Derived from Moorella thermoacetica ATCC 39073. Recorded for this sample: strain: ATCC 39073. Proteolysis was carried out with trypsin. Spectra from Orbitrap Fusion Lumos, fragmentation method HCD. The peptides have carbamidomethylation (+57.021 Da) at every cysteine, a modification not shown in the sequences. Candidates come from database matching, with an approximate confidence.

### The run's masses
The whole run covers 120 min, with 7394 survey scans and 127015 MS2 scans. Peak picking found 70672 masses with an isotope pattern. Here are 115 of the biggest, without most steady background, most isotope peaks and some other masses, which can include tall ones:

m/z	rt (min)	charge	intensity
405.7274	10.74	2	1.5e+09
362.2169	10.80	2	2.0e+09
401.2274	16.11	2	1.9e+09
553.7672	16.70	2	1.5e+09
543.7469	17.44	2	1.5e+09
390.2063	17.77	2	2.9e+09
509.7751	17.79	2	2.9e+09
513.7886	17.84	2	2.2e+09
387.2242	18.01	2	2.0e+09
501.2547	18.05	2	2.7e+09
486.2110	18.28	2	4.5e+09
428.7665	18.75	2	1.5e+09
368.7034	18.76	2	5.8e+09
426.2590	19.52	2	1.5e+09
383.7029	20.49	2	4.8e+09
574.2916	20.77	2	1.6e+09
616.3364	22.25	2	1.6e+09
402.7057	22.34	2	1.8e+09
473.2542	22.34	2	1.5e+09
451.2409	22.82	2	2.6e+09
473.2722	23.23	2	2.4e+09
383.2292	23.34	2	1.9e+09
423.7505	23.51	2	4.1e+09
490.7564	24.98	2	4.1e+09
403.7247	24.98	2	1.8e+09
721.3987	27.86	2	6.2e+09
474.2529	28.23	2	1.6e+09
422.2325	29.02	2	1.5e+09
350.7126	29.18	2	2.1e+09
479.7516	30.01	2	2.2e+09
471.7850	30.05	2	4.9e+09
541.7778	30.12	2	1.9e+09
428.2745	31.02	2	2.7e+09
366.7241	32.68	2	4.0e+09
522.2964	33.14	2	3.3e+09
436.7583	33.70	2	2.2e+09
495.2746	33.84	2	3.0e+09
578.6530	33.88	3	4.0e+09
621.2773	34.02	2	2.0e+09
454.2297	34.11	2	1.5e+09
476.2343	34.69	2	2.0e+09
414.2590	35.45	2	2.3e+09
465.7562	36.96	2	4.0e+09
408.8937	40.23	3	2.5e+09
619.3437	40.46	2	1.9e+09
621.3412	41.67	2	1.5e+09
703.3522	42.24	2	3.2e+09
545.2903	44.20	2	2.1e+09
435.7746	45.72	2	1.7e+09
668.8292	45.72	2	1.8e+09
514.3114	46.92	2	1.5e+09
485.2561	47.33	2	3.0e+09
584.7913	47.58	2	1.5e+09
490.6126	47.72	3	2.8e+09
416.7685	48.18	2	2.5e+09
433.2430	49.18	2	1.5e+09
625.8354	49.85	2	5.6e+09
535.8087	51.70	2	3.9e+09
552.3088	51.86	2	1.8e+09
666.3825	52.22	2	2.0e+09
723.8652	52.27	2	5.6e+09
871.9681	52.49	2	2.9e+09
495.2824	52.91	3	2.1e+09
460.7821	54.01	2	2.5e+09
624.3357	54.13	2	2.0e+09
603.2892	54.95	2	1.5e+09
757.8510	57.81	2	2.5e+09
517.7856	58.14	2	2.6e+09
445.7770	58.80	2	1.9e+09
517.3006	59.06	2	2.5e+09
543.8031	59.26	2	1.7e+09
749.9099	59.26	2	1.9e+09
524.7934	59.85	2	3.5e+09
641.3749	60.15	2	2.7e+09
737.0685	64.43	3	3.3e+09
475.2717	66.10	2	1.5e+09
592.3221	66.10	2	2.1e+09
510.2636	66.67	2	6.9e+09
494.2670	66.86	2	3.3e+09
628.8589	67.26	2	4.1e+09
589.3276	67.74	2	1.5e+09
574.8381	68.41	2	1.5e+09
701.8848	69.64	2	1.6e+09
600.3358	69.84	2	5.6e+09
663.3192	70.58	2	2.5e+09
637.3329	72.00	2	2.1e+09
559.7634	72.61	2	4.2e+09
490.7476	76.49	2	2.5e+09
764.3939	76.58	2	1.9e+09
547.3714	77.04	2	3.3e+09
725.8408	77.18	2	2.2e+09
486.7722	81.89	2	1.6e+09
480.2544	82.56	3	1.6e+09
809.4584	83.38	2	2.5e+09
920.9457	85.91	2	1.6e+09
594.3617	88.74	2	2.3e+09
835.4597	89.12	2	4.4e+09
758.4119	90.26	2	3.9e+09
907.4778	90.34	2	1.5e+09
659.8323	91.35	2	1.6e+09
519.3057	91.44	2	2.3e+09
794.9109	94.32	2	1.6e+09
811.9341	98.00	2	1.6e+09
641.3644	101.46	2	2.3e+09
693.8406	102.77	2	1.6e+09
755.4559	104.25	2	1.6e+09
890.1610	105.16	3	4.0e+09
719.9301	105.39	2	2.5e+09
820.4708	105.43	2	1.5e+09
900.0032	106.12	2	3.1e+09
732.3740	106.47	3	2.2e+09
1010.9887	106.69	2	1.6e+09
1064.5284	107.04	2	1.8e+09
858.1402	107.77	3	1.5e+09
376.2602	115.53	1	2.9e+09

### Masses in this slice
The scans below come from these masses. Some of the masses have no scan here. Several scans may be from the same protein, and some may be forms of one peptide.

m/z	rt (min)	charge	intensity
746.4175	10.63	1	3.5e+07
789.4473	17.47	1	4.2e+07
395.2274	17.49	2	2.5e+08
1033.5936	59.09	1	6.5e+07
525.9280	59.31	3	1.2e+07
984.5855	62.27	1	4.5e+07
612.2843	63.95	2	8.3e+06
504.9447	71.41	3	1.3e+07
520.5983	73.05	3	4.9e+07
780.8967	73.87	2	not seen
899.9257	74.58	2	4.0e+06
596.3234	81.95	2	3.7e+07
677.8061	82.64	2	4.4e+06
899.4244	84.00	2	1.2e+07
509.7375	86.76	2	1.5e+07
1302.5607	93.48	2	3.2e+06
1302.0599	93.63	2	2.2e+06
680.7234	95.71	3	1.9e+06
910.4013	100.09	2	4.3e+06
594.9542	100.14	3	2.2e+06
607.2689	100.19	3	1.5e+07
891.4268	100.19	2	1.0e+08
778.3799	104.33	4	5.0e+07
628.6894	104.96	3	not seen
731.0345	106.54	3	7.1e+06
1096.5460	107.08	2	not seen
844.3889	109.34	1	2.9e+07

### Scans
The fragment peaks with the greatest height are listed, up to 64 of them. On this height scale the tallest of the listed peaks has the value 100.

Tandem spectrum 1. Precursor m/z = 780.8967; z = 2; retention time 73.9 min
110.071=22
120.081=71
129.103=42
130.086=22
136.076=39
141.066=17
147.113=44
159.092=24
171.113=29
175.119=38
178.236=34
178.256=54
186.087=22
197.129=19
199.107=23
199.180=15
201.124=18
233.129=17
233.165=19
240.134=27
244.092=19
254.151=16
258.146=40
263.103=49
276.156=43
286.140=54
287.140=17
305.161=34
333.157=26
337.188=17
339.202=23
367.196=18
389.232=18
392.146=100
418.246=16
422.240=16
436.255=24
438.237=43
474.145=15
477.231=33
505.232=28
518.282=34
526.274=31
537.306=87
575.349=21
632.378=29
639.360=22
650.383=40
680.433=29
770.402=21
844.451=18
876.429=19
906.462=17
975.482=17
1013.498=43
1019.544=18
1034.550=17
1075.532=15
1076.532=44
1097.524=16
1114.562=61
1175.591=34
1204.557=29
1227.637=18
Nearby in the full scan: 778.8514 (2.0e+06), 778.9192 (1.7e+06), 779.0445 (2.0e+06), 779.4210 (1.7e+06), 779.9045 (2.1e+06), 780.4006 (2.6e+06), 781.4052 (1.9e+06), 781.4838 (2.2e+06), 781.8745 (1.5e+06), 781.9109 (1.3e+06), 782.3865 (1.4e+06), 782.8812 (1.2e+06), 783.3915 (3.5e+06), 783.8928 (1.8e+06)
Peptide: GGAFLTGWMLHNQK with an M+1 precursor, 99%
Protein: 5-hydroxybenzimidazole synthase BzaB (bzaB, Q2RHR5)
Peak labels: 110.07 [imm. H] | 120.08 [imm. F] | 129.10 [y_1-H2O] | 130.09 [y_1-NH3] | 147.11 [y_1] | 159.09 [imm. W] | 186.09 [b_3] | 258.15 [y_2-NH3] | 305.16 [a_4] | 333.16 [b_4] | 526.27 [y_4] | 639.36 [y_5] | 770.40 [y_6] | 1013.50 [y_8] | 1097.52 [y_9-NH3] | 1114.56 [y_9] | 1227.64 [y_10]

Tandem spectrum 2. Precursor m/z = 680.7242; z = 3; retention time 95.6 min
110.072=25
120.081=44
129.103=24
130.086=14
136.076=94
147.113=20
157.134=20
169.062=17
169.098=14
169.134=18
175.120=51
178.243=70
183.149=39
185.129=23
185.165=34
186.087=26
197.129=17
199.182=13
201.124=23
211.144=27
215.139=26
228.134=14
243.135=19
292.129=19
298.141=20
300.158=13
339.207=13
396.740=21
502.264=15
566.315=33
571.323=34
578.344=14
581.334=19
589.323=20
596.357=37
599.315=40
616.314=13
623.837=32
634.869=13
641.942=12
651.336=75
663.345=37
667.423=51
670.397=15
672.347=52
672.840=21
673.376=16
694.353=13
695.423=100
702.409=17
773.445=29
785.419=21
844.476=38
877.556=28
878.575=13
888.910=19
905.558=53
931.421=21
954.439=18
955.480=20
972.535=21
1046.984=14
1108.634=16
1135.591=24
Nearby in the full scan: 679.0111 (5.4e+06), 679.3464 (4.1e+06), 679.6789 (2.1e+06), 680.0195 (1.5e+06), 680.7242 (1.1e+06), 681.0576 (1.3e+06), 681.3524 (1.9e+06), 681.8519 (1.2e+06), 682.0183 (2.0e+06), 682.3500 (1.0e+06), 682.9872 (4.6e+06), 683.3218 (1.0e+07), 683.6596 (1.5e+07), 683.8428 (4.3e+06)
Peptide: RVPVGSVPIYQAAIEAIEK, 99%
Protein: 5-hydroxybenzimidazole synthase BzaB (bzaB, Q2RHR5)
Peak labels: 129.10 [y_1-H2O] | 130.09 [y_1-NH3] | 136.08 [imm. Y] | 147.11 [y_1] | 339.21 [b_7-H2O 2+] | 396.74 [b_8 2+] | 578.34 [b_6-H2O] | 589.32 [y_5] | 596.36 [b_6] | 673.38 [y_12 2+] | 695.42 [b_7] | 702.41 [y_6] | 773.45 [y_7] | 844.48 [y_8] | 905.56 [b_9] | 972.54 [y_9] | 1135.59 [y_10]

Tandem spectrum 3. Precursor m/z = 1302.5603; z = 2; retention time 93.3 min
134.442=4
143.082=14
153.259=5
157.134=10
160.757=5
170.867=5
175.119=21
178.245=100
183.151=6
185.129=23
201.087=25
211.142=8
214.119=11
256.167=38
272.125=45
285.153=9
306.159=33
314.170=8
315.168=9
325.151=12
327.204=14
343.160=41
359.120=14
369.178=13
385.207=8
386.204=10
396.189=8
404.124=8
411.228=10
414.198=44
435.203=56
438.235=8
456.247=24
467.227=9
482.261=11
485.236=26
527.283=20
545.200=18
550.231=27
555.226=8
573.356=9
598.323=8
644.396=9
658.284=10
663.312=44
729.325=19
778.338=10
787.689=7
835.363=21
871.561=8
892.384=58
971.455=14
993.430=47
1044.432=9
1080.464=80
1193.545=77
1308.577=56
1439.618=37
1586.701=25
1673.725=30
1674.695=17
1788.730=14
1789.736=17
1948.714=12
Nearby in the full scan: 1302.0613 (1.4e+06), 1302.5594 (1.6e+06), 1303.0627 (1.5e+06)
Peptide: IAAAEAAGCDSFMDLSTGGDIDEMR with an M+1 precursor, 99%
Protein: 5-hydroxybenzimidazole synthase BzaB (bzaB, Q2RHR5)
Peak labels: 143.08 [internal AA] | 157.13 [a_2] | 175.12 [y_1] | 185.13 [b_2] | 201.09 [internal AE] | 214.12 [internal AAA] | 256.17 [b_3] | 272.13 [internal AAE] | 306.16 [y_2] | 327.20 [b_4] | 343.16 [internal AAAE] | 404.12 [internal AGCD] | 435.20 [y_3] | 438.24 [b_5-H2O] | 456.25 [b_5] | 527.28 [b_6] | 550.23 [y_4] | 598.32 [b_7] | 663.31 [y_5] | 778.34 [y_6] | 835.36 [y_7] | 892.38 [y_8] | 993.43 [y_9] | 1080.46 [y_10] | 1193.55 [y_11] | 1308.58 [y_12] | 1439.62 [y_13] | 1586.70 [y_14] | 1673.73 [y_15] | 1788.73 [y_16] | 1789.74 [y_16 13C]

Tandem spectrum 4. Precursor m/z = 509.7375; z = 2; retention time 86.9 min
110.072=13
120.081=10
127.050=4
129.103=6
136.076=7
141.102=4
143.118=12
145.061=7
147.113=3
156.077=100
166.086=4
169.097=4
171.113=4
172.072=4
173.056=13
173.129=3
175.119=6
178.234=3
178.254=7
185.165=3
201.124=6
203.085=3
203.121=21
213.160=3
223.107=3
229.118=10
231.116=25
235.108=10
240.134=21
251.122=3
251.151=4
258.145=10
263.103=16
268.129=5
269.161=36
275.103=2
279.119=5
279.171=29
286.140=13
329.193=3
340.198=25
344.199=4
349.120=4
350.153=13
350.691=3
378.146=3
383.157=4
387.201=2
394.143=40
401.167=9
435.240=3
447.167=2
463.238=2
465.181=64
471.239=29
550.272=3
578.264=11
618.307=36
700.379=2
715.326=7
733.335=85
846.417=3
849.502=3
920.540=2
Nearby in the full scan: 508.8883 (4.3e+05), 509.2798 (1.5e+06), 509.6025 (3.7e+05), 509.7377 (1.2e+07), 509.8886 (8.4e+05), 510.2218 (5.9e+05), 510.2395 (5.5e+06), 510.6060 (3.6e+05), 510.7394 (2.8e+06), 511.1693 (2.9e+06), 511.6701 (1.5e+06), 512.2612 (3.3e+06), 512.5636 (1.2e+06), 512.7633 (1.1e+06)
Peptide: DGIDFMAIH, 99%
Protein: 5-hydroxybenzimidazole synthase BzaB (bzaB, Q2RHR5)
Peak labels: 110.07 [imm. H] | 120.08 [imm. F] | 143.12 [internal GI-CO] | 145.06 [a_2] | 156.08 [y_1] | 171.11 [internal GI] | 173.06 [b_2] | 201.12 [internal ID-CO] | 203.09 [internal MA] | 229.12 [internal ID] | 235.11 [internal DF-CO] | 251.12 [internal FM-CO] | 251.15 [y_2-H2O] | 258.15 [a_3] | 263.10 [internal DF] | 268.13 [b_3-H2O] | 269.16 [y_2] | 279.12 [internal FM] | 286.14 [b_3] | 340.20 [y_3] | 350.15 [internal FMA] | 383.16 [b_4-H2O] | 394.14 [internal DFM] | 401.17 [b_4] | 463.24 [internal FMAI] | 465.18 [internal DFMA] | 471.24 [y_4] | 618.31 [y_5] | 715.33 [y_6-H2O] | 733.34 [y_6] | 846.42 [y_7]

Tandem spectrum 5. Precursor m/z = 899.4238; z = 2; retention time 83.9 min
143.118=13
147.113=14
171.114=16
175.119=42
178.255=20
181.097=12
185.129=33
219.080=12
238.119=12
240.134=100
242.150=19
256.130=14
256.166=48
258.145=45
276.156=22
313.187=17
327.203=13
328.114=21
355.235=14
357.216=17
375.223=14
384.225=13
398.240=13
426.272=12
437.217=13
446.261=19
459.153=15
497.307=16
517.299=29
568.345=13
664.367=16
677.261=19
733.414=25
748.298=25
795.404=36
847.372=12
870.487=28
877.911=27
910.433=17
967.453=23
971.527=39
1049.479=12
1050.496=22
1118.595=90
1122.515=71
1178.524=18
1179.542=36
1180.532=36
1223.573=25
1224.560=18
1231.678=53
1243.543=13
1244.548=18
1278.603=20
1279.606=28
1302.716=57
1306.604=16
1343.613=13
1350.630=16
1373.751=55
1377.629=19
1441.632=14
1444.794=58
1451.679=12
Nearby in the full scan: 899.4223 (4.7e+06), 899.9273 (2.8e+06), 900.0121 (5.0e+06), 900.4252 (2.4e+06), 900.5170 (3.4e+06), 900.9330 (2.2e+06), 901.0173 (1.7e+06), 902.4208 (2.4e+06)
Peptide: GSIVAM(ox)TPDDMFAAVEK, 99%
Protein: 5-hydroxybenzimidazole synthase BzaB (bzaB, Q2RHR5)
Peak labels: 147.11 [y_1] | 240.13 [b_3-H2O] | 242.15 [internal AAV] | 258.15 [b_3] | 276.16 [y_2] | 328.11 [internal PDD] | 357.22 [b_4] | 375.22 [y_3] | 446.26 [y_4] | 459.15 [internal PDDM] | 517.30 [y_5] | 664.37 [y_6] | 677.26 [internal PDDMFA] | 795.40 [y_7] | 910.43 [y_8] | 1122.52 [y_10] | 1306.60 [y_12-CH4SO] | 1377.63 [y_13-CH4SO] | 1441.63 [y_13]

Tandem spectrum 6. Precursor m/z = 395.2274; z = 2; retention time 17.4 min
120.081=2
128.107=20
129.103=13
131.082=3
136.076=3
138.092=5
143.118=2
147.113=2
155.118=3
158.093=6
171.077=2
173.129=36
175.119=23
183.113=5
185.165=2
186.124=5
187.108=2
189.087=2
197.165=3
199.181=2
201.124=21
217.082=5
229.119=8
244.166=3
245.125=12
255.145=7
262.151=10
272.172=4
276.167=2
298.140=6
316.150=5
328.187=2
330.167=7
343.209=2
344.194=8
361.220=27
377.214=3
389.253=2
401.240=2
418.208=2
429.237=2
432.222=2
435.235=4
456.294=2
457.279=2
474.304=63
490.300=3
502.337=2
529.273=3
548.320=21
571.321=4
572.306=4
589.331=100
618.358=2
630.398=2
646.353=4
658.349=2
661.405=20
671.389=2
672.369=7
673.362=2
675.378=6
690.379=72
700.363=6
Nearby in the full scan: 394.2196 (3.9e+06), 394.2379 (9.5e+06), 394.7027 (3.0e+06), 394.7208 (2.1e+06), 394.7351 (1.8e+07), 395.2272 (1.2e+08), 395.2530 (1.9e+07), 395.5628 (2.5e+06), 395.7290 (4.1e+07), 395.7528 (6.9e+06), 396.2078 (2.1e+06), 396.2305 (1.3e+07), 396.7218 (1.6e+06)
Peptide: VTDIVSR, 99%
Protein: 5-hydroxybenzimidazole synthase BzaB (bzaB, Q2RHR5)
Peak labels: 158.09 [y_1-NH3] | 173.13 [a_2] | 175.12 [y_1] | 183.11 [b_2-H2O] | 187.11 [internal VS] | 189.09 [internal TD-CO] | 201.12 [b_2] | 217.08 [internal TD] | 229.12 [internal DI] | 245.13 [y_2-NH3] | 262.15 [y_2] | 298.14 [b_3-H2O] | 316.15 [b_3] | 328.19 [internal DIV] | 330.17 [internal TDI] | 343.21 [y_3-H2O] | 344.19 [y_3-NH3] | 361.22 [y_3] | 401.24 [a_4] | 429.24 [b_4] | 456.29 [y_4-H2O] | 457.28 [y_4-NH3] | 474.30 [y_4] | 571.32 [y_5-H2O] | 572.31 [y_5-NH3] | 589.33 [y_5] | 672.37 [y_6-H2O] | 690.38 [y_6]

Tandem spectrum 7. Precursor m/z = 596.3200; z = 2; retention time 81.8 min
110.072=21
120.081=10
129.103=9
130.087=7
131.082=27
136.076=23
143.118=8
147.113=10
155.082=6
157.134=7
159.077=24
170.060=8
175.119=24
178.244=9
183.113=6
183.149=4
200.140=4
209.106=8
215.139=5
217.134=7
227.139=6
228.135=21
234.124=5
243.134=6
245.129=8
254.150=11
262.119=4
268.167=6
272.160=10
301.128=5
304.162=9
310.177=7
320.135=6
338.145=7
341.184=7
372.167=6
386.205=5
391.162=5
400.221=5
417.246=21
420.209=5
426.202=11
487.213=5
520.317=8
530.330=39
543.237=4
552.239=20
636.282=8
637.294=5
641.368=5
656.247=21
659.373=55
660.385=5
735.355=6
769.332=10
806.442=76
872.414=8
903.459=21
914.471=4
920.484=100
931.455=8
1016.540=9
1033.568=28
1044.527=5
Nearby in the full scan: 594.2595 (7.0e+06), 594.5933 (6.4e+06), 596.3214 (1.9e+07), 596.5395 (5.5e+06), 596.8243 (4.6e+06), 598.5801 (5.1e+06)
Peptide: SALNFEILER, 99%
Protein: 5-hydroxybenzimidazole synthase BzaB (bzaB, Q2RHR5)
Peak labels: 120.08 [imm. F] | 131.08 [a_2] | 159.08 [b_2] | 175.12 [y_1] | 200.14 [internal LN-CO] | 215.14 [internal EI-CO] | 228.14 [internal LN] | 234.12 [internal NF-CO] | 243.13 [internal EI] | 254.15 [b_3-H2O] | 262.12 [internal NF] | 272.16 [b_3] | 304.16 [y_2] | 386.21 [b_4] | 391.16 [internal NFE] | 400.22 [y_3-NH3] | 417.25 [y_3] | 530.33 [y_4] | 641.37 [y_5-H2O] | 659.37 [y_5] | 806.44 [y_6] | 903.46 [y_7-NH3] | 920.48 [y_7] | 1016.54 [y_8-NH3] | 1033.57 [y_8]

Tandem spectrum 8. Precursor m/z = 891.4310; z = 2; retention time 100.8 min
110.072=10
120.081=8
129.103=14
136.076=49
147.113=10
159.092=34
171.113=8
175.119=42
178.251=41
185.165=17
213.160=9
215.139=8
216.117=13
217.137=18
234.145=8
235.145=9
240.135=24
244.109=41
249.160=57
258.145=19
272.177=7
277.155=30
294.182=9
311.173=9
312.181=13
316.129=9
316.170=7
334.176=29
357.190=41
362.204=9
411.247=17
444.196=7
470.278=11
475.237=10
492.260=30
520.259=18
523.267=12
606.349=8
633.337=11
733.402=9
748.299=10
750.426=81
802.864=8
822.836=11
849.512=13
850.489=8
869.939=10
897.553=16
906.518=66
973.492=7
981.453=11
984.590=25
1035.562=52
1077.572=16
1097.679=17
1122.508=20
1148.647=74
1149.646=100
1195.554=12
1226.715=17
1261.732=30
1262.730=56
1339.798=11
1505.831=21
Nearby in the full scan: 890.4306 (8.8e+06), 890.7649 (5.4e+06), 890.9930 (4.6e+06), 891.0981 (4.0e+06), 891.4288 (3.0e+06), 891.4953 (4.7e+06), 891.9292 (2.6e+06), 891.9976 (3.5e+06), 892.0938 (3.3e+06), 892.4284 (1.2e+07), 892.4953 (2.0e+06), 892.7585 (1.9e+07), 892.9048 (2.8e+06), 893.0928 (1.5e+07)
Compared with scan 5, the neutral mass is about 15.99 Da lighter. The peaks in common include scan 5's b_3, y_1 and y_10.
Peptide: GSIVAMTPDDMFAAVEK, 60%
Protein: 5-hydroxybenzimidazole synthase BzaB (bzaB, Q2RHR5), if the peptide is right
Peak labels: 120.08 [imm. F] | 129.10 [y_1-H2O] | 147.11 [y_1] | 240.14 [b_3-H2O] | 258.15 [b_3] | 1122.51 [y_10]
Another precursor seems to contribute: WEQLELSGPVIGISVR (2+), giving 175.12 [y_1] | 316.13 [b_2] | 897.55 [y_9] | 984.59 [y_10] | 1226.72 [y_12] | 1339.80 [y_13]

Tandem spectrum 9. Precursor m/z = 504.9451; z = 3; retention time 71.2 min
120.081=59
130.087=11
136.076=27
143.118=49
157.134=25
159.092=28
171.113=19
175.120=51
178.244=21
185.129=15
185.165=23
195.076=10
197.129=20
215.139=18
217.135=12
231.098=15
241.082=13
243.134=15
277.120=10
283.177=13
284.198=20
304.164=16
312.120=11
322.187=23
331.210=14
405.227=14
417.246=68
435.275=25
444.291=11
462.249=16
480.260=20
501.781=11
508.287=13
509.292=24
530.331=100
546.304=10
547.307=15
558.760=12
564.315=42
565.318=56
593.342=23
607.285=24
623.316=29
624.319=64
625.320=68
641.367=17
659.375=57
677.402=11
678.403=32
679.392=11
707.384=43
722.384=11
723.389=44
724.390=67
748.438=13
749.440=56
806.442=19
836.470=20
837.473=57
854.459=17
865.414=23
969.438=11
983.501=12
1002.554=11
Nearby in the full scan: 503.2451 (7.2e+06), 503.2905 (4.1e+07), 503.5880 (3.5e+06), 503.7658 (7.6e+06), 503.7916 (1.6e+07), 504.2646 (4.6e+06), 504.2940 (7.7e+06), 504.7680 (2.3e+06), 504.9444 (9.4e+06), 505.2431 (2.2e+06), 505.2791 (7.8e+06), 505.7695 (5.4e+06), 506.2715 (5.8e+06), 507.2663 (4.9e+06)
Relative to scan 7, this peptide measures about 321.19 Da heavier. The peaks in common include that scan's y_1, y_2, y_3, y_4, y_5 and y_6. Moved by the same mass: scan 7's b_2 to 480.26 (b_5 here), b_3 to 593.34 (b_6 here), b_4 to 707.38 (b_7 here).
Peptide: AIHSALNFEILER, 99%
Protein: 5-hydroxybenzimidazole synthase BzaB (bzaB, Q2RHR5)
Peak labels: 120.08 [imm. F] | 157.13 [a_2] | 175.12 [y_1] | 185.13 [b_2] | 304.16 [y_2] | 322.19 [b_3] | 417.25 [y_3] | 462.25 [b_5-H2O] | 480.26 [b_5] | 508.29 [y_8-H2O 2+] | 530.33 [y_4] | 593.34 [b_6] | 641.37 [y_5-H2O] | 659.38 [y_5] | 679.39 [a_7] | 707.38 [b_7] | 806.44 [y_6] | 854.46 [b_8] | 983.50 [b_9]

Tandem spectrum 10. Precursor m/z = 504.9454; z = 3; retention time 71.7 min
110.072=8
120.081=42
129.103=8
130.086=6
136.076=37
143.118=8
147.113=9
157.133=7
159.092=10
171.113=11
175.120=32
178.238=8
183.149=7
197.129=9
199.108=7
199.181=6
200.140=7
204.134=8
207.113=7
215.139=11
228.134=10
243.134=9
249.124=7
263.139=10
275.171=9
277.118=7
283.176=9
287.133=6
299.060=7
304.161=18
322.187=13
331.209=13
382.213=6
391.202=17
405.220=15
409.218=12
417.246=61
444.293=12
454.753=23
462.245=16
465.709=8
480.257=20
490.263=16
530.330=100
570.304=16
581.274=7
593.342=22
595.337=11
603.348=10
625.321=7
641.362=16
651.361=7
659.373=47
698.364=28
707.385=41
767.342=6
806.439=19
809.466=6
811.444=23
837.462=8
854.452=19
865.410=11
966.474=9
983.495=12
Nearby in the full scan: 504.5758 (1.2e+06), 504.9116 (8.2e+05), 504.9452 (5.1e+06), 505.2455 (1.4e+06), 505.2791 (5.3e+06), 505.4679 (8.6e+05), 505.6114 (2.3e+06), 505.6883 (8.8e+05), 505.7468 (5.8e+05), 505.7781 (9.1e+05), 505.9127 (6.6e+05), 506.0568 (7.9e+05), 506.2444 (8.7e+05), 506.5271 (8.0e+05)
The same precursor as scan 9. Shared peaks include scan 9's b_8, b_9, y_1, y_2, y_3, y_4, y_5 and y_6.
Peptide: AIHSALNFEILER, 99%
Protein: 5-hydroxybenzimidazole synthase BzaB (bzaB, Q2RHR5)
Peak labels: 110.07 [imm. H] | 120.08 [imm. F] | 157.13 [a_2] | 175.12 [y_1] | 200.14 [internal LN-CO] | 215.14 [internal EI-CO] | 228.13 [internal LN] | 243.13 [internal EI] | 249.12 [internal FE-CO] | 277.12 [internal FE] | 287.13 [y_2-NH3] | 304.16 [y_2] | 322.19 [b_3] | 409.22 [b_4] | 417.25 [y_3] | 462.25 [b_5-H2O] | 480.26 [b_5] | 530.33 [y_4] | 593.34 [b_6] | 641.36 [y_5-H2O] | 659.37 [y_5] | 707.39 [b_7] | 806.44 [y_6] | 854.45 [b_8] | 966.47 [b_9-NH3] | 983.50 [b_9]

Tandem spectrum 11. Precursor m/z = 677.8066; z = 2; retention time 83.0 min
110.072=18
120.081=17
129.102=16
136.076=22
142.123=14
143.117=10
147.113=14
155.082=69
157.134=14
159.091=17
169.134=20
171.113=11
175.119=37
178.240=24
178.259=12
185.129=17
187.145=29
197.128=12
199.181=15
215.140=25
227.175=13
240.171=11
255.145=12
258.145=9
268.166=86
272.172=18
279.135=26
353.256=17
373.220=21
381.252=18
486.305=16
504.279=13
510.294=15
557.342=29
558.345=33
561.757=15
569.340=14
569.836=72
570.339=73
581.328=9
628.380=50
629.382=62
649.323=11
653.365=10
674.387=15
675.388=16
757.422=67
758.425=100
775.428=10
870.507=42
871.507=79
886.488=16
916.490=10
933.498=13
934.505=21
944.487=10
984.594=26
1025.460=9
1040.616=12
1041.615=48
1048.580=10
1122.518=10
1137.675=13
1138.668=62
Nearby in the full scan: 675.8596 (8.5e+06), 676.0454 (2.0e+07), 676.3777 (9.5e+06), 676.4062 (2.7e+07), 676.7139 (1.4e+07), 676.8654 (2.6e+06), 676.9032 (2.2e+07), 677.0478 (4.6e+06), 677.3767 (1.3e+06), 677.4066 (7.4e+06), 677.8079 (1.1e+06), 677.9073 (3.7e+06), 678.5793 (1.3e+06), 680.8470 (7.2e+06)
Peptide: MTPDDMFAAVEK, 60%
Protein: 5-hydroxybenzimidazole synthase BzaB (bzaB, Q2RHR5), if the peptide is right
Peak labels: 120.08 [imm. F] | 129.10 [y_1-H2O] | 147.11 [y_1] | 258.15 [y_2-H2O] | 561.76 [y_10 2+] | 1025.46 [y_9] | 1122.52 [y_10]

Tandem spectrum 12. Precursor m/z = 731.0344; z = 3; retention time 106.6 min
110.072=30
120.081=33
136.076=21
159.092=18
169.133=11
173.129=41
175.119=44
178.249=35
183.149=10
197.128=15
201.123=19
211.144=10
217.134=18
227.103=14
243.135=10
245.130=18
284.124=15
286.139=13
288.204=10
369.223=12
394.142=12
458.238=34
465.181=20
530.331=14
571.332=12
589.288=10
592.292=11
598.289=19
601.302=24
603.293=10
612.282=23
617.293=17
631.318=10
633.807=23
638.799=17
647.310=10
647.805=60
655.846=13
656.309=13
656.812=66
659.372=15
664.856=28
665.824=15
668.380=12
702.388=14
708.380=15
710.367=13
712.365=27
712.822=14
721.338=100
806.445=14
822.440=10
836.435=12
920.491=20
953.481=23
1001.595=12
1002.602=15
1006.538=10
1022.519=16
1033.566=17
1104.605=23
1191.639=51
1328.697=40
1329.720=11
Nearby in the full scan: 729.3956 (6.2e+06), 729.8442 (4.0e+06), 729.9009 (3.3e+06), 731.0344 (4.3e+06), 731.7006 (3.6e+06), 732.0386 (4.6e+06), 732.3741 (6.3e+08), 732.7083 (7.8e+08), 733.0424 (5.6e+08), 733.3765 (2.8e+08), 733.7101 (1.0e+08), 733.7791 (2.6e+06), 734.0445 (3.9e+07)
Against scan 10, the neutral mass is about 678.27 Da heavier. Shared peaks include that scan's y_1, y_4, y_5 and y_6.
Peptide: DGIDFMAIHSALNFEILER, 99%
Protein: 5-hydroxybenzimidazole synthase BzaB (bzaB, Q2RHR5)
Peak labels: 110.07 [imm. H] | 120.08 [imm. F] | 175.12 [y_1] | 286.14 [b_3] | 394.14 [internal DFM] | 465.18 [internal DFMA] | 530.33 [y_4] | 655.85 [y_11-H2O 2+] | 659.37 [y_5] | 664.86 [y_11 2+] | 806.45 [y_6] | 822.44 [y_14 2+] | 920.49 [y_7] | 953.48 [y_16 2+] | 1033.57 [y_8] | 1104.61 [y_9] | 1191.64 [y_10] | 1328.70 [y_11]

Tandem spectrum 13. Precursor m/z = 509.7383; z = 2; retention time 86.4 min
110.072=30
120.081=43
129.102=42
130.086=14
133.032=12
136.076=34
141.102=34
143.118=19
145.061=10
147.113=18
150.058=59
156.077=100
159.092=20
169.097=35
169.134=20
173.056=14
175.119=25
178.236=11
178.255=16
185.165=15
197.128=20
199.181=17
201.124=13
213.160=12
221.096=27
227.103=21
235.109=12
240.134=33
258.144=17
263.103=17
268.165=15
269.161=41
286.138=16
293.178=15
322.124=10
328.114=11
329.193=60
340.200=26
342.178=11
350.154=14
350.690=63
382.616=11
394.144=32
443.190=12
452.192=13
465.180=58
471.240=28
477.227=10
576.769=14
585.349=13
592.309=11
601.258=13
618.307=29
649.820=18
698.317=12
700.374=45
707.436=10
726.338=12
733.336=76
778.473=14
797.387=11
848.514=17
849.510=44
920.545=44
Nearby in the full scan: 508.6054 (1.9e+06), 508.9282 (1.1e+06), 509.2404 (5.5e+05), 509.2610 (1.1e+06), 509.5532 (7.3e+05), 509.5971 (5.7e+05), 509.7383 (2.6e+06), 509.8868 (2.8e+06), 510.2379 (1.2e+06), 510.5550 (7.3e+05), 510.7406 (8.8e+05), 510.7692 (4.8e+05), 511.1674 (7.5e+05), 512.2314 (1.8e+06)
The same precursor as scan 4. Recurring here: scan 4's b_2, b_3, y_1, y_2, y_3, y_4, y_5 and y_6.
Peptide: DGIDFMAIH, 99%
Protein: 5-hydroxybenzimidazole synthase BzaB (bzaB, Q2RHR5)
Peak labels: 110.07 [imm. H] | 120.08 [imm. F] | 145.06 [a_2] | 156.08 [y_1] | 173.06 [b_2] | 258.14 [a_3] | 269.16 [y_2] | 286.14 [b_3] | 340.20 [y_3] | 350.15 [internal FMA] | 394.14 [internal DFM] | 465.18 [internal DFMA] | 471.24 [y_4] | 618.31 [y_5] | 733.34 [y_6]

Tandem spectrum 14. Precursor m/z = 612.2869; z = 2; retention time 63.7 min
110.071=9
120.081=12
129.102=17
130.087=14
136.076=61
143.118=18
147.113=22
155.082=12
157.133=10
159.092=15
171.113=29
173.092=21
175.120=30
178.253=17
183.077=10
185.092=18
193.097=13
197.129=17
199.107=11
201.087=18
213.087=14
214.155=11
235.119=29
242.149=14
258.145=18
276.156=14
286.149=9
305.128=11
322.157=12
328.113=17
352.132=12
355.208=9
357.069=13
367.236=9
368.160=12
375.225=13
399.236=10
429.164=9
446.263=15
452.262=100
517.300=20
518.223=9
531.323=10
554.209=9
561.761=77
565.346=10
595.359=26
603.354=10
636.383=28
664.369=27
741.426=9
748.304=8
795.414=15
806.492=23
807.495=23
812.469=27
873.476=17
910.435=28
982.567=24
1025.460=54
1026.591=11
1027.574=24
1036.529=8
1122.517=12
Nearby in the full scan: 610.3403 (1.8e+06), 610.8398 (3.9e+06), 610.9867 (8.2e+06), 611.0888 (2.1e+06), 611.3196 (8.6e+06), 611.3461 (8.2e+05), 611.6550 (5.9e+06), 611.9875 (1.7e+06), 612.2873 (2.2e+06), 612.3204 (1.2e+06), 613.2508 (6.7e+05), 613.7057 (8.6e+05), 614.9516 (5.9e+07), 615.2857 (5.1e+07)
Relative to scan 5, this peptide measures about 574.27 Da lighter. The peaks in common include scan 5's y_2, y_3, y_4, y_5, y_6, y_7, y_8 and y_10.
Peptide: TPDDMFAAVEK, 99%
Protein: 5-hydroxybenzimidazole synthase BzaB (bzaB, Q2RHR5)
Peak labels: 120.08 [imm. F] | 129.10 [y_1-H2O] | 130.09 [y_1-NH3] | 147.11 [y_1] | 171.11 [a_2] | 199.11 [b_2] | 242.15 [internal AAV] | 258.15 [y_2-H2O] | 276.16 [y_2] | 328.11 [internal PDD] | 375.23 [y_3] | 429.16 [b_4] | 446.26 [y_4] | 517.30 [y_5] | 561.76 [y_10 2+] | 664.37 [y_6] | 795.41 [y_7] | 910.44 [y_8] | 1025.46 [y_9] | 1122.52 [y_10]

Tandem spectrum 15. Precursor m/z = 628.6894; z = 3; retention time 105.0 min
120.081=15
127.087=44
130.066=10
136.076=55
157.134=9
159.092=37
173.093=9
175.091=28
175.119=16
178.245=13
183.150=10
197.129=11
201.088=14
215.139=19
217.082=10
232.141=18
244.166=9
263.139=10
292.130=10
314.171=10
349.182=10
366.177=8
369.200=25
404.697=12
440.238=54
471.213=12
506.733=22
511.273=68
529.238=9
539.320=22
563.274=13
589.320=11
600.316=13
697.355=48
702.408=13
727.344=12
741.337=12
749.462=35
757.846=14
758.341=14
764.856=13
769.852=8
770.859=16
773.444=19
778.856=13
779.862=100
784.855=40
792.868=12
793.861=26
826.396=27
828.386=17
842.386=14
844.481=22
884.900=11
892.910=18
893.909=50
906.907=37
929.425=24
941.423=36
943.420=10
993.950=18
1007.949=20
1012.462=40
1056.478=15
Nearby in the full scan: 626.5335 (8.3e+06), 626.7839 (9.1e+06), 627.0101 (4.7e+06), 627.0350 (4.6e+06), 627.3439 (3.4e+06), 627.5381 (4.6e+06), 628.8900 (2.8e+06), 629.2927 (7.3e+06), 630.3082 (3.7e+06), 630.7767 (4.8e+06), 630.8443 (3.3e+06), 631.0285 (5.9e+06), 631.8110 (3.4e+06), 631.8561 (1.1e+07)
Compared with scan 2, the neutral mass is about 156.10 Da lighter. The peaks in common include that scan's y_5, y_6, y_7 and y_8. Moved by the same mass: that scan's b_7 to 539.32 (b_6 here), b_9 to 749.46 (b_8 here).
Peptide: VPVGSVPIYQAAIEAIEK, 90%
Protein: 5-hydroxybenzimidazole synthase BzaB (bzaB, Q2RHR5)
Peak labels: 130.07 [y_2-NH3 2+] | 136.08 [imm. Y] | 197.13 [b_2] | 539.32 [b_6] | 589.32 [y_5] | 702.41 [y_6] | 749.46 [b_8] | 773.44 [y_7] | 844.48 [y_8]

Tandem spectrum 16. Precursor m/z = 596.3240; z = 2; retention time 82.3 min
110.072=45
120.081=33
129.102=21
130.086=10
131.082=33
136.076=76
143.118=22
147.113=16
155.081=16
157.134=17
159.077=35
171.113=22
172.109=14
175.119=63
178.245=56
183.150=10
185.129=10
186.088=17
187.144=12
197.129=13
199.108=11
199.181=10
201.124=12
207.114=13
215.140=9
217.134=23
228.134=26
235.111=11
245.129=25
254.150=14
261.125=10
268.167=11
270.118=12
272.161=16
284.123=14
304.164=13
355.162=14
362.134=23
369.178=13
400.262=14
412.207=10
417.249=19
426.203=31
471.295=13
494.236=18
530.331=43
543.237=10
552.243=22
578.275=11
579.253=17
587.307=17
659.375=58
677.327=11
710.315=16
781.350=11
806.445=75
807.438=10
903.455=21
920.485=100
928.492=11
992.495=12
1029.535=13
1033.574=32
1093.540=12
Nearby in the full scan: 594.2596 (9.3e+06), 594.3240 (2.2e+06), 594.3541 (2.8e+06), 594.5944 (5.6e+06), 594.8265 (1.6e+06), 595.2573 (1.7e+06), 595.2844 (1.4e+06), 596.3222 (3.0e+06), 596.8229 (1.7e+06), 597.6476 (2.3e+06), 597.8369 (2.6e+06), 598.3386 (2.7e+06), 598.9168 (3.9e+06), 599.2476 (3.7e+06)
Same precursor as scan 7. The peaks in common include that scan's y_1, y_2, y_3, y_4, y_5, y_6, y_7 and y_8.
Peptide: SALNFEILER, 99%
Protein: 5-hydroxybenzimidazole synthase BzaB (bzaB, Q2RHR5)
Peak labels: 120.08 [imm. F] | 131.08 [a_2] | 157.13 [internal AL-CO] | 159.08 [b_2] | 175.12 [y_1] | 185.13 [internal AL] | 228.13 [internal LN] | 254.15 [b_3-H2O] | 272.16 [b_3] | 304.16 [y_2] | 369.18 [b_4-NH3] | 417.25 [y_3] | 530.33 [y_4] | 659.38 [y_5] | 806.45 [y_6] | 903.46 [y_7-NH3] | 920.49 [y_7] | 1033.57 [y_8]

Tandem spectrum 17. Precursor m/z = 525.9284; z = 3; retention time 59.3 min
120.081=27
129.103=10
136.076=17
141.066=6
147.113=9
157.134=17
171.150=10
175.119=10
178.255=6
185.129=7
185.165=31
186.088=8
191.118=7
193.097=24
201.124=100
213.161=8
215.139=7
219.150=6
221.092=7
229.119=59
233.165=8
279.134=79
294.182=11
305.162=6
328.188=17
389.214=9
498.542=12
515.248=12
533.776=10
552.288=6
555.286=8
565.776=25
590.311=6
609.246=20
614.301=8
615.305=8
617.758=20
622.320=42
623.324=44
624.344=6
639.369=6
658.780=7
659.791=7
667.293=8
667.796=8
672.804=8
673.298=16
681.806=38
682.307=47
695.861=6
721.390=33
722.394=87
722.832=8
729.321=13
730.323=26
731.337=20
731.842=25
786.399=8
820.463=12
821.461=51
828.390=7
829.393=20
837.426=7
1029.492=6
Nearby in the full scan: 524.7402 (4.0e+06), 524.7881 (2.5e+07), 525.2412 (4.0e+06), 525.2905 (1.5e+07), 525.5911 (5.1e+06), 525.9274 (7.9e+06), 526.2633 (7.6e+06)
Peptide: GGAFLTGWM(ox)LHNQK, 90%
Protein: 5-hydroxybenzimidazole synthase BzaB (bzaB, Q2RHR5)
Peak labels: 120.08 [imm. F] | 129.10 [y_1-H2O] | 147.11 [y_1] | 186.09 [b_3] | 389.21 [y_3] | 515.25 [y_8 2+] | 533.78 [y_9-CH4SO 2+] | 565.78 [y_9 2+] | 622.32 [y_10 2+] | 639.37 [y_5] | 695.86 [y_11 2+] | 722.39 [y_6-CH4SO] | 786.40 [y_6] | 1029.49 [y_8]

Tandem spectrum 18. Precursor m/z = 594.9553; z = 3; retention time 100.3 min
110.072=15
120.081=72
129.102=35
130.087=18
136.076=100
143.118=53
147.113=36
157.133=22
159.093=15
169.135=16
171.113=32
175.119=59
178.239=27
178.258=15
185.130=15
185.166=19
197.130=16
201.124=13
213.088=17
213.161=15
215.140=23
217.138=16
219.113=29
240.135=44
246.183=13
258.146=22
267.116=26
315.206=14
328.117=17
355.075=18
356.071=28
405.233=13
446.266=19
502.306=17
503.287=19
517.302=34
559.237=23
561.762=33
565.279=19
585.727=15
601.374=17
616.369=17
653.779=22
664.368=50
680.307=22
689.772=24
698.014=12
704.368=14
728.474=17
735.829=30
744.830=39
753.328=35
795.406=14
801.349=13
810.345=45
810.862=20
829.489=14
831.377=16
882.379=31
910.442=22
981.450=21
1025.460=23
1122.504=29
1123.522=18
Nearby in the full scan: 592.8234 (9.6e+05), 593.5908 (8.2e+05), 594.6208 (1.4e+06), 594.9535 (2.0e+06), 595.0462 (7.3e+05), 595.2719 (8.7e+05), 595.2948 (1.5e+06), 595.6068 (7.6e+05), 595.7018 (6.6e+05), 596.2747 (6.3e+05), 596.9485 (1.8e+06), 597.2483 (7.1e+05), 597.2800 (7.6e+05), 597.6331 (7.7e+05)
Peptide: GSIVAMTPDDMFAAVEK with an M+1 precursor, 98%
Protein: 5-hydroxybenzimidazole synthase BzaB (bzaB, Q2RHR5)
Peak labels: 120.08 [imm. F] | 129.10 [y_1-H2O] | 130.09 [y_1-NH3] | 147.11 [y_1] | 240.14 [b_3-H2O] | 258.15 [b_3] | 328.12 [internal PDD] | 446.27 [y_4] | 517.30 [y_5] | 561.76 [y_10 2+] | 664.37 [y_6] | 795.41 [y_7] | 910.44 [y_8] | 1025.46 [y_9] | 1122.50 [y_10]

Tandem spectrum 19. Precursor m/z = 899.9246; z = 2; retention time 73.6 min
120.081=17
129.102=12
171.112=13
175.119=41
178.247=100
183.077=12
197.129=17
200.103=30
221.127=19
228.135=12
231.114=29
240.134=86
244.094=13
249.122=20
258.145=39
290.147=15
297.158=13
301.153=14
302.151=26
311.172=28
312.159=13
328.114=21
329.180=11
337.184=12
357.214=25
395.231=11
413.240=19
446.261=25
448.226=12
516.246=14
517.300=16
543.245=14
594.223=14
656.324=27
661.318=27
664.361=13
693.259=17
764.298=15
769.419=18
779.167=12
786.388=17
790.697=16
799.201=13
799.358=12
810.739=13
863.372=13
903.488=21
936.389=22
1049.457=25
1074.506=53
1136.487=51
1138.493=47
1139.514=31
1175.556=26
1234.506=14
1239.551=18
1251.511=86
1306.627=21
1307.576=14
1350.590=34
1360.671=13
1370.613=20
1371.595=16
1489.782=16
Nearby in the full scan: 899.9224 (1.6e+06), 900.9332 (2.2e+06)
Peptide: GSIVAMTPDDM(ox)FAAVEK with an M+1 precursor, 99%
Protein: 5-hydroxybenzimidazole synthase BzaB (bzaB, Q2RHR5)
Peak labels: 120.08 [imm. F] | 129.10 [y_1-H2O] | 240.13 [b_3-H2O] | 258.15 [b_3] | 328.11 [internal PDD] | 357.21 [b_4] | 446.26 [y_4] | 517.30 [y_5] | 664.36 [y_6] | 693.26 [internal PDDM(ox)FA] | 1074.51 [y_10-CH4SO] | 1138.49 [y_10] | 1175.56 [y_11-CH4SO] | 1239.55 [y_11] | 1370.61 [y_12]

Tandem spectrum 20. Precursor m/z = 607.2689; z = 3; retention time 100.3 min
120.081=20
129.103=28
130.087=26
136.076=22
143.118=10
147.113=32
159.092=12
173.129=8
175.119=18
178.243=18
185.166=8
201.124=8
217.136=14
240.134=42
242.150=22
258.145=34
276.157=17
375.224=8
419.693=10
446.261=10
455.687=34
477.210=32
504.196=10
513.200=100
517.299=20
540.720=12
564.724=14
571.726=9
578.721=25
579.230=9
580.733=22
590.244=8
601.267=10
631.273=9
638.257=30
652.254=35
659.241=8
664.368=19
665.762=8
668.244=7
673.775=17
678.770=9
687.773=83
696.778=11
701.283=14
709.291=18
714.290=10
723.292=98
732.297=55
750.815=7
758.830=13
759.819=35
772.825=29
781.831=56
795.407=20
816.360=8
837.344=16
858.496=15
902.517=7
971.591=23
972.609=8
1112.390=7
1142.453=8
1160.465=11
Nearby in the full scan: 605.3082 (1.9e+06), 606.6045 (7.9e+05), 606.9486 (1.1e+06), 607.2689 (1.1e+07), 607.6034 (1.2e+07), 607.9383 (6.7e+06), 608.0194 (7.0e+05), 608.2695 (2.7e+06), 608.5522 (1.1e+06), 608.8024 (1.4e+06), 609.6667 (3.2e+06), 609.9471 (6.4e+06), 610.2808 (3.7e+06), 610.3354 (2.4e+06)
Against scan 5, this peptide measures about 21.95 Da heavier. The peaks in common include scan 5's b_3, y_1, y_2, y_3, y_4, y_5, y_6 and y_7.
Peptide: GSIVAMTPDDMFAAVEK plus a calcium ion in place of two protons (+37.947 Da), site not determined, 90%
Protein: 5-hydroxybenzimidazole synthase BzaB (bzaB, Q2RHR5)
Peak labels: 120.08 [imm. F] | 129.10 [y_1-H2O] | 130.09 [y_1-NH3] | 147.11 [y_1] | 173.13 [internal SI-CO] | 201.12 [internal SI] | 240.13 [b_3-H2O] | 242.15 [internal AAV] | 258.15 [b_3] | 276.16 [y_2] | 375.22 [y_3] | 446.26 [y_4] | 517.30 [y_5] | 571.73 [y_10-H2O 2+] | 580.73 [y_10 2+] | 601.27 [p-H2O 3+] | 664.37 [y_6] | 687.77 [y_12-H2O 2+] | 696.78 [y_12 2+] | 723.29 [y_13-H2O 2+] | 732.30 [y_13 2+] | 772.83 [y_14-H2O 2+] | 781.83 [y_14 2+] | 795.41 [y_7] | 1142.45 [y_10-H2O] | 1160.47 [y_10]

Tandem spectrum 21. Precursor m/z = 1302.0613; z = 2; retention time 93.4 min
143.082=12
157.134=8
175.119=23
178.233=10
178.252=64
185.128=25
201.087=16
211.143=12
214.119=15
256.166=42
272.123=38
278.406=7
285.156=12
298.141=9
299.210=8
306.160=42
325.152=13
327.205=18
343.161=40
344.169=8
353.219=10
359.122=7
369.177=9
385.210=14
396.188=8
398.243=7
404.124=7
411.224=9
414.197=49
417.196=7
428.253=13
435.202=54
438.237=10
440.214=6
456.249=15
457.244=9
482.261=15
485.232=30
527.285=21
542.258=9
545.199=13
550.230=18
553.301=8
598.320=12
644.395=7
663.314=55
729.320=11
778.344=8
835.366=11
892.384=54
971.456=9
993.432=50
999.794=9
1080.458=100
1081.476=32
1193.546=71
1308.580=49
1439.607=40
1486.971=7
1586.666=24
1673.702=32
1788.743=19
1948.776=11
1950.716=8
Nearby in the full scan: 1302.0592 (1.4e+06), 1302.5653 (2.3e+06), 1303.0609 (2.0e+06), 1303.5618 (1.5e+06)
Peptide: IAAAEAAGCDSFMDLSTGGDIDEMR, 99%
Protein: 5-hydroxybenzimidazole synthase BzaB (bzaB, Q2RHR5)
Peak labels: 143.08 [internal AA] | 157.13 [a_2] | 175.12 [y_1] | 185.13 [b_2] | 201.09 [internal AE] | 214.12 [internal AAA] | 256.17 [b_3] | 272.12 [internal AAE] | 299.21 [a_4] | 306.16 [y_2] | 327.21 [b_4] | 343.16 [internal AAAE] | 404.12 [internal AGCD] | 417.20 [y_3-H2O] | 428.25 [a_5] | 435.20 [y_3] | 438.24 [b_5-H2O] | 456.25 [b_5] | 527.29 [b_6] | 550.23 [y_4] | 598.32 [b_7] | 663.31 [y_5] | 778.34 [y_6] | 835.37 [y_7] | 892.38 [y_8] | 993.43 [y_9] | 1080.46 [y_10] | 1193.55 [y_11] | 1308.58 [y_12] | 1439.61 [y_13] | 1586.67 [y_14] | 1673.70 [y_15] | 1788.74 [y_16] | 1948.78 [y_17]

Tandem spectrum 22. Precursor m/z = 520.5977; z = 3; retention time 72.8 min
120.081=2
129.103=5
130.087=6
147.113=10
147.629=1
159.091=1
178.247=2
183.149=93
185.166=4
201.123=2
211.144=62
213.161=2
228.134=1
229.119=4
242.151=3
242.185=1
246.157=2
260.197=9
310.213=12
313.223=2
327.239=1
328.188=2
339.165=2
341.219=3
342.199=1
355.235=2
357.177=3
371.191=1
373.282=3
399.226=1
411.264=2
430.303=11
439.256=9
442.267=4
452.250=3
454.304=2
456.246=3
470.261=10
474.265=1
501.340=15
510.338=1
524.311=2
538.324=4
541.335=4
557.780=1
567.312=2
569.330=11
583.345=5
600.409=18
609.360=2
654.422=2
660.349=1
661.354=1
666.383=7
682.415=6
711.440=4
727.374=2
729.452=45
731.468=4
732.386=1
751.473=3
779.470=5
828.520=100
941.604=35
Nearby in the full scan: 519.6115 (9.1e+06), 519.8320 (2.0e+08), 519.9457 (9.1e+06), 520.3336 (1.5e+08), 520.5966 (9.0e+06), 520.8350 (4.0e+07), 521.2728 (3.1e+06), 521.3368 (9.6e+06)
Peptide: GGAFLTGWMLHNQK, 60%
Protein: 5-hydroxybenzimidazole synthase BzaB (bzaB, Q2RHR5), if the peptide is right
Peak labels: 120.08 [imm. F] | 129.10 [y_1-H2O] | 130.09 [y_1-NH3] | 147.11 [y_1] | 159.09 [imm. W] | 557.78 [y_9 2+]

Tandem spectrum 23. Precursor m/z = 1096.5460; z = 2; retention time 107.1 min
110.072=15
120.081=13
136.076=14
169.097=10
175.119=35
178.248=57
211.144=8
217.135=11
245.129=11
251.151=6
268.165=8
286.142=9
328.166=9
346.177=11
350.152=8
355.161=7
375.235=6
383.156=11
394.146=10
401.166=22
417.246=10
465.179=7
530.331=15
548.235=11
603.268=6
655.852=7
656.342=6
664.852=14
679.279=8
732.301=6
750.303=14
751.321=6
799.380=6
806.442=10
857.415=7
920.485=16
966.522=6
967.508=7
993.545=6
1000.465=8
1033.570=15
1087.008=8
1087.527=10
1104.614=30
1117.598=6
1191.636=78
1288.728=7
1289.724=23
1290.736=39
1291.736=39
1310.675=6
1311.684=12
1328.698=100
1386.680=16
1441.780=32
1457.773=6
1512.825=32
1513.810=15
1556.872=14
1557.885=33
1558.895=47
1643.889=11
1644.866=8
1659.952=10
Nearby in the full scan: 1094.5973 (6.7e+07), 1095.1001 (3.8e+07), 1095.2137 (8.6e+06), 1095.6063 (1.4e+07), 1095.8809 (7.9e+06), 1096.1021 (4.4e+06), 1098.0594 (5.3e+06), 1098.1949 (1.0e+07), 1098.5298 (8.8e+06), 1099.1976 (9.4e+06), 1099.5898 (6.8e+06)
Peptide: DGIDFMAIHSALNFEILER with an M+1 precursor, 99%
Protein: 5-hydroxybenzimidazole synthase BzaB (bzaB, Q2RHR5)
Peak labels: 110.07 [imm. H] | 120.08 [imm. F] | 175.12 [y_1] | 251.15 [internal IH] | 286.14 [b_3] | 350.15 [internal FMA] | 383.16 [b_4-H2O] | 394.15 [internal DFM] | 401.17 [b_4] | 417.25 [y_3] | 465.18 [internal DFMA] | 530.33 [y_4] | 548.24 [b_5] | 655.85 [y_11-H2O 2+] | 656.34 [y_11-NH3 2+] | 664.85 [y_11 2+] | 679.28 [b_6] | 732.30 [b_7-H2O] | 806.44 [y_6] | 920.49 [y_7] | 1000.47 [b_9] | 1033.57 [y_8] | 1087.53 [p-NH3 2+] | 1104.61 [y_9] | 1191.64 [y_10] | 1310.68 [y_11-H2O] | 1311.68 [y_11-NH3] | 1328.70 [y_11] | 1441.78 [y_12] | 1512.83 [y_13]

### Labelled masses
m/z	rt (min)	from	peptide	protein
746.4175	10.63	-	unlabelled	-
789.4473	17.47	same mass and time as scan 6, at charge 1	VTDIVSR	bzaB
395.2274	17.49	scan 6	VTDIVSR	bzaB
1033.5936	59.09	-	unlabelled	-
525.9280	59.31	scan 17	GGAFLTGWM(ox)LHNQK	bzaB
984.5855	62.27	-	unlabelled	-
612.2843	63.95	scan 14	TPDDMFAAVEK	bzaB
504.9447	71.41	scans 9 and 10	AIHSALNFEILER	bzaB
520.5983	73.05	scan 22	GGAFLTGWMLHNQK (uncertain)	bzaB, if the peptide is right
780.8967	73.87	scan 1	GGAFLTGWMLHNQK with an M+1 precursor	bzaB
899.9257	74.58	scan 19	GSIVAMTPDDM(ox)FAAVEK with an M+1 precursor	bzaB
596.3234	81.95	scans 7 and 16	SALNFEILER	bzaB
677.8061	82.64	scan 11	MTPDDMFAAVEK (uncertain)	bzaB, if the peptide is right
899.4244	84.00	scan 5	GSIVAM(ox)TPDDMFAAVEK	bzaB
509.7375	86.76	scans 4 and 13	DGIDFMAIH	bzaB
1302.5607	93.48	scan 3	IAAAEAAGCDSFMDLSTGGDIDEMR with an M+1 precursor	bzaB
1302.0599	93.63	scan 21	IAAAEAAGCDSFMDLSTGGDIDEMR	bzaB
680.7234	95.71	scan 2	RVPVGSVPIYQAAIEAIEK	bzaB
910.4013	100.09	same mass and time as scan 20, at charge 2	GSIVAMTPDDMFAAVEK and a calcium ion in place of two protons (+37.947 Da), position not fixed by the fragments	bzaB
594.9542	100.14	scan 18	GSIVAMTPDDMFAAVEK with an M+1 precursor	bzaB
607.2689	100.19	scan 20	GSIVAMTPDDMFAAVEK + a calcium ion in place of two protons (+37.947 Da) (site open)	bzaB
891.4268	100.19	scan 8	GSIVAMTPDDMFAAVEK (uncertain)	bzaB, if the peptide is right
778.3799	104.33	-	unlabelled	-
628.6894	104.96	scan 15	VPVGSVPIYQAAIEAIEK	bzaB
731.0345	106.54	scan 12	DGIDFMAIHSALNFEILER	bzaB
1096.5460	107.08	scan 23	DGIDFMAIHSALNFEILER with an M+1 precursor	bzaB
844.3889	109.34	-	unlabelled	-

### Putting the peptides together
- Scans 1, 2, 3, 4, 5, 6, 7, 9, 10, 12, 13, 14, 15, 16, 17, 18, 19, 20, 21 and 23: 11 peptides of 5-hydroxybenzimidazole synthase BzaB (bzaB, Q2RHR5). These scans cover residues 83-107, 115-133, 135-151, 155-173 and 180-200 of its 426 residues. Scans 8, 11 and 22 may belong here too.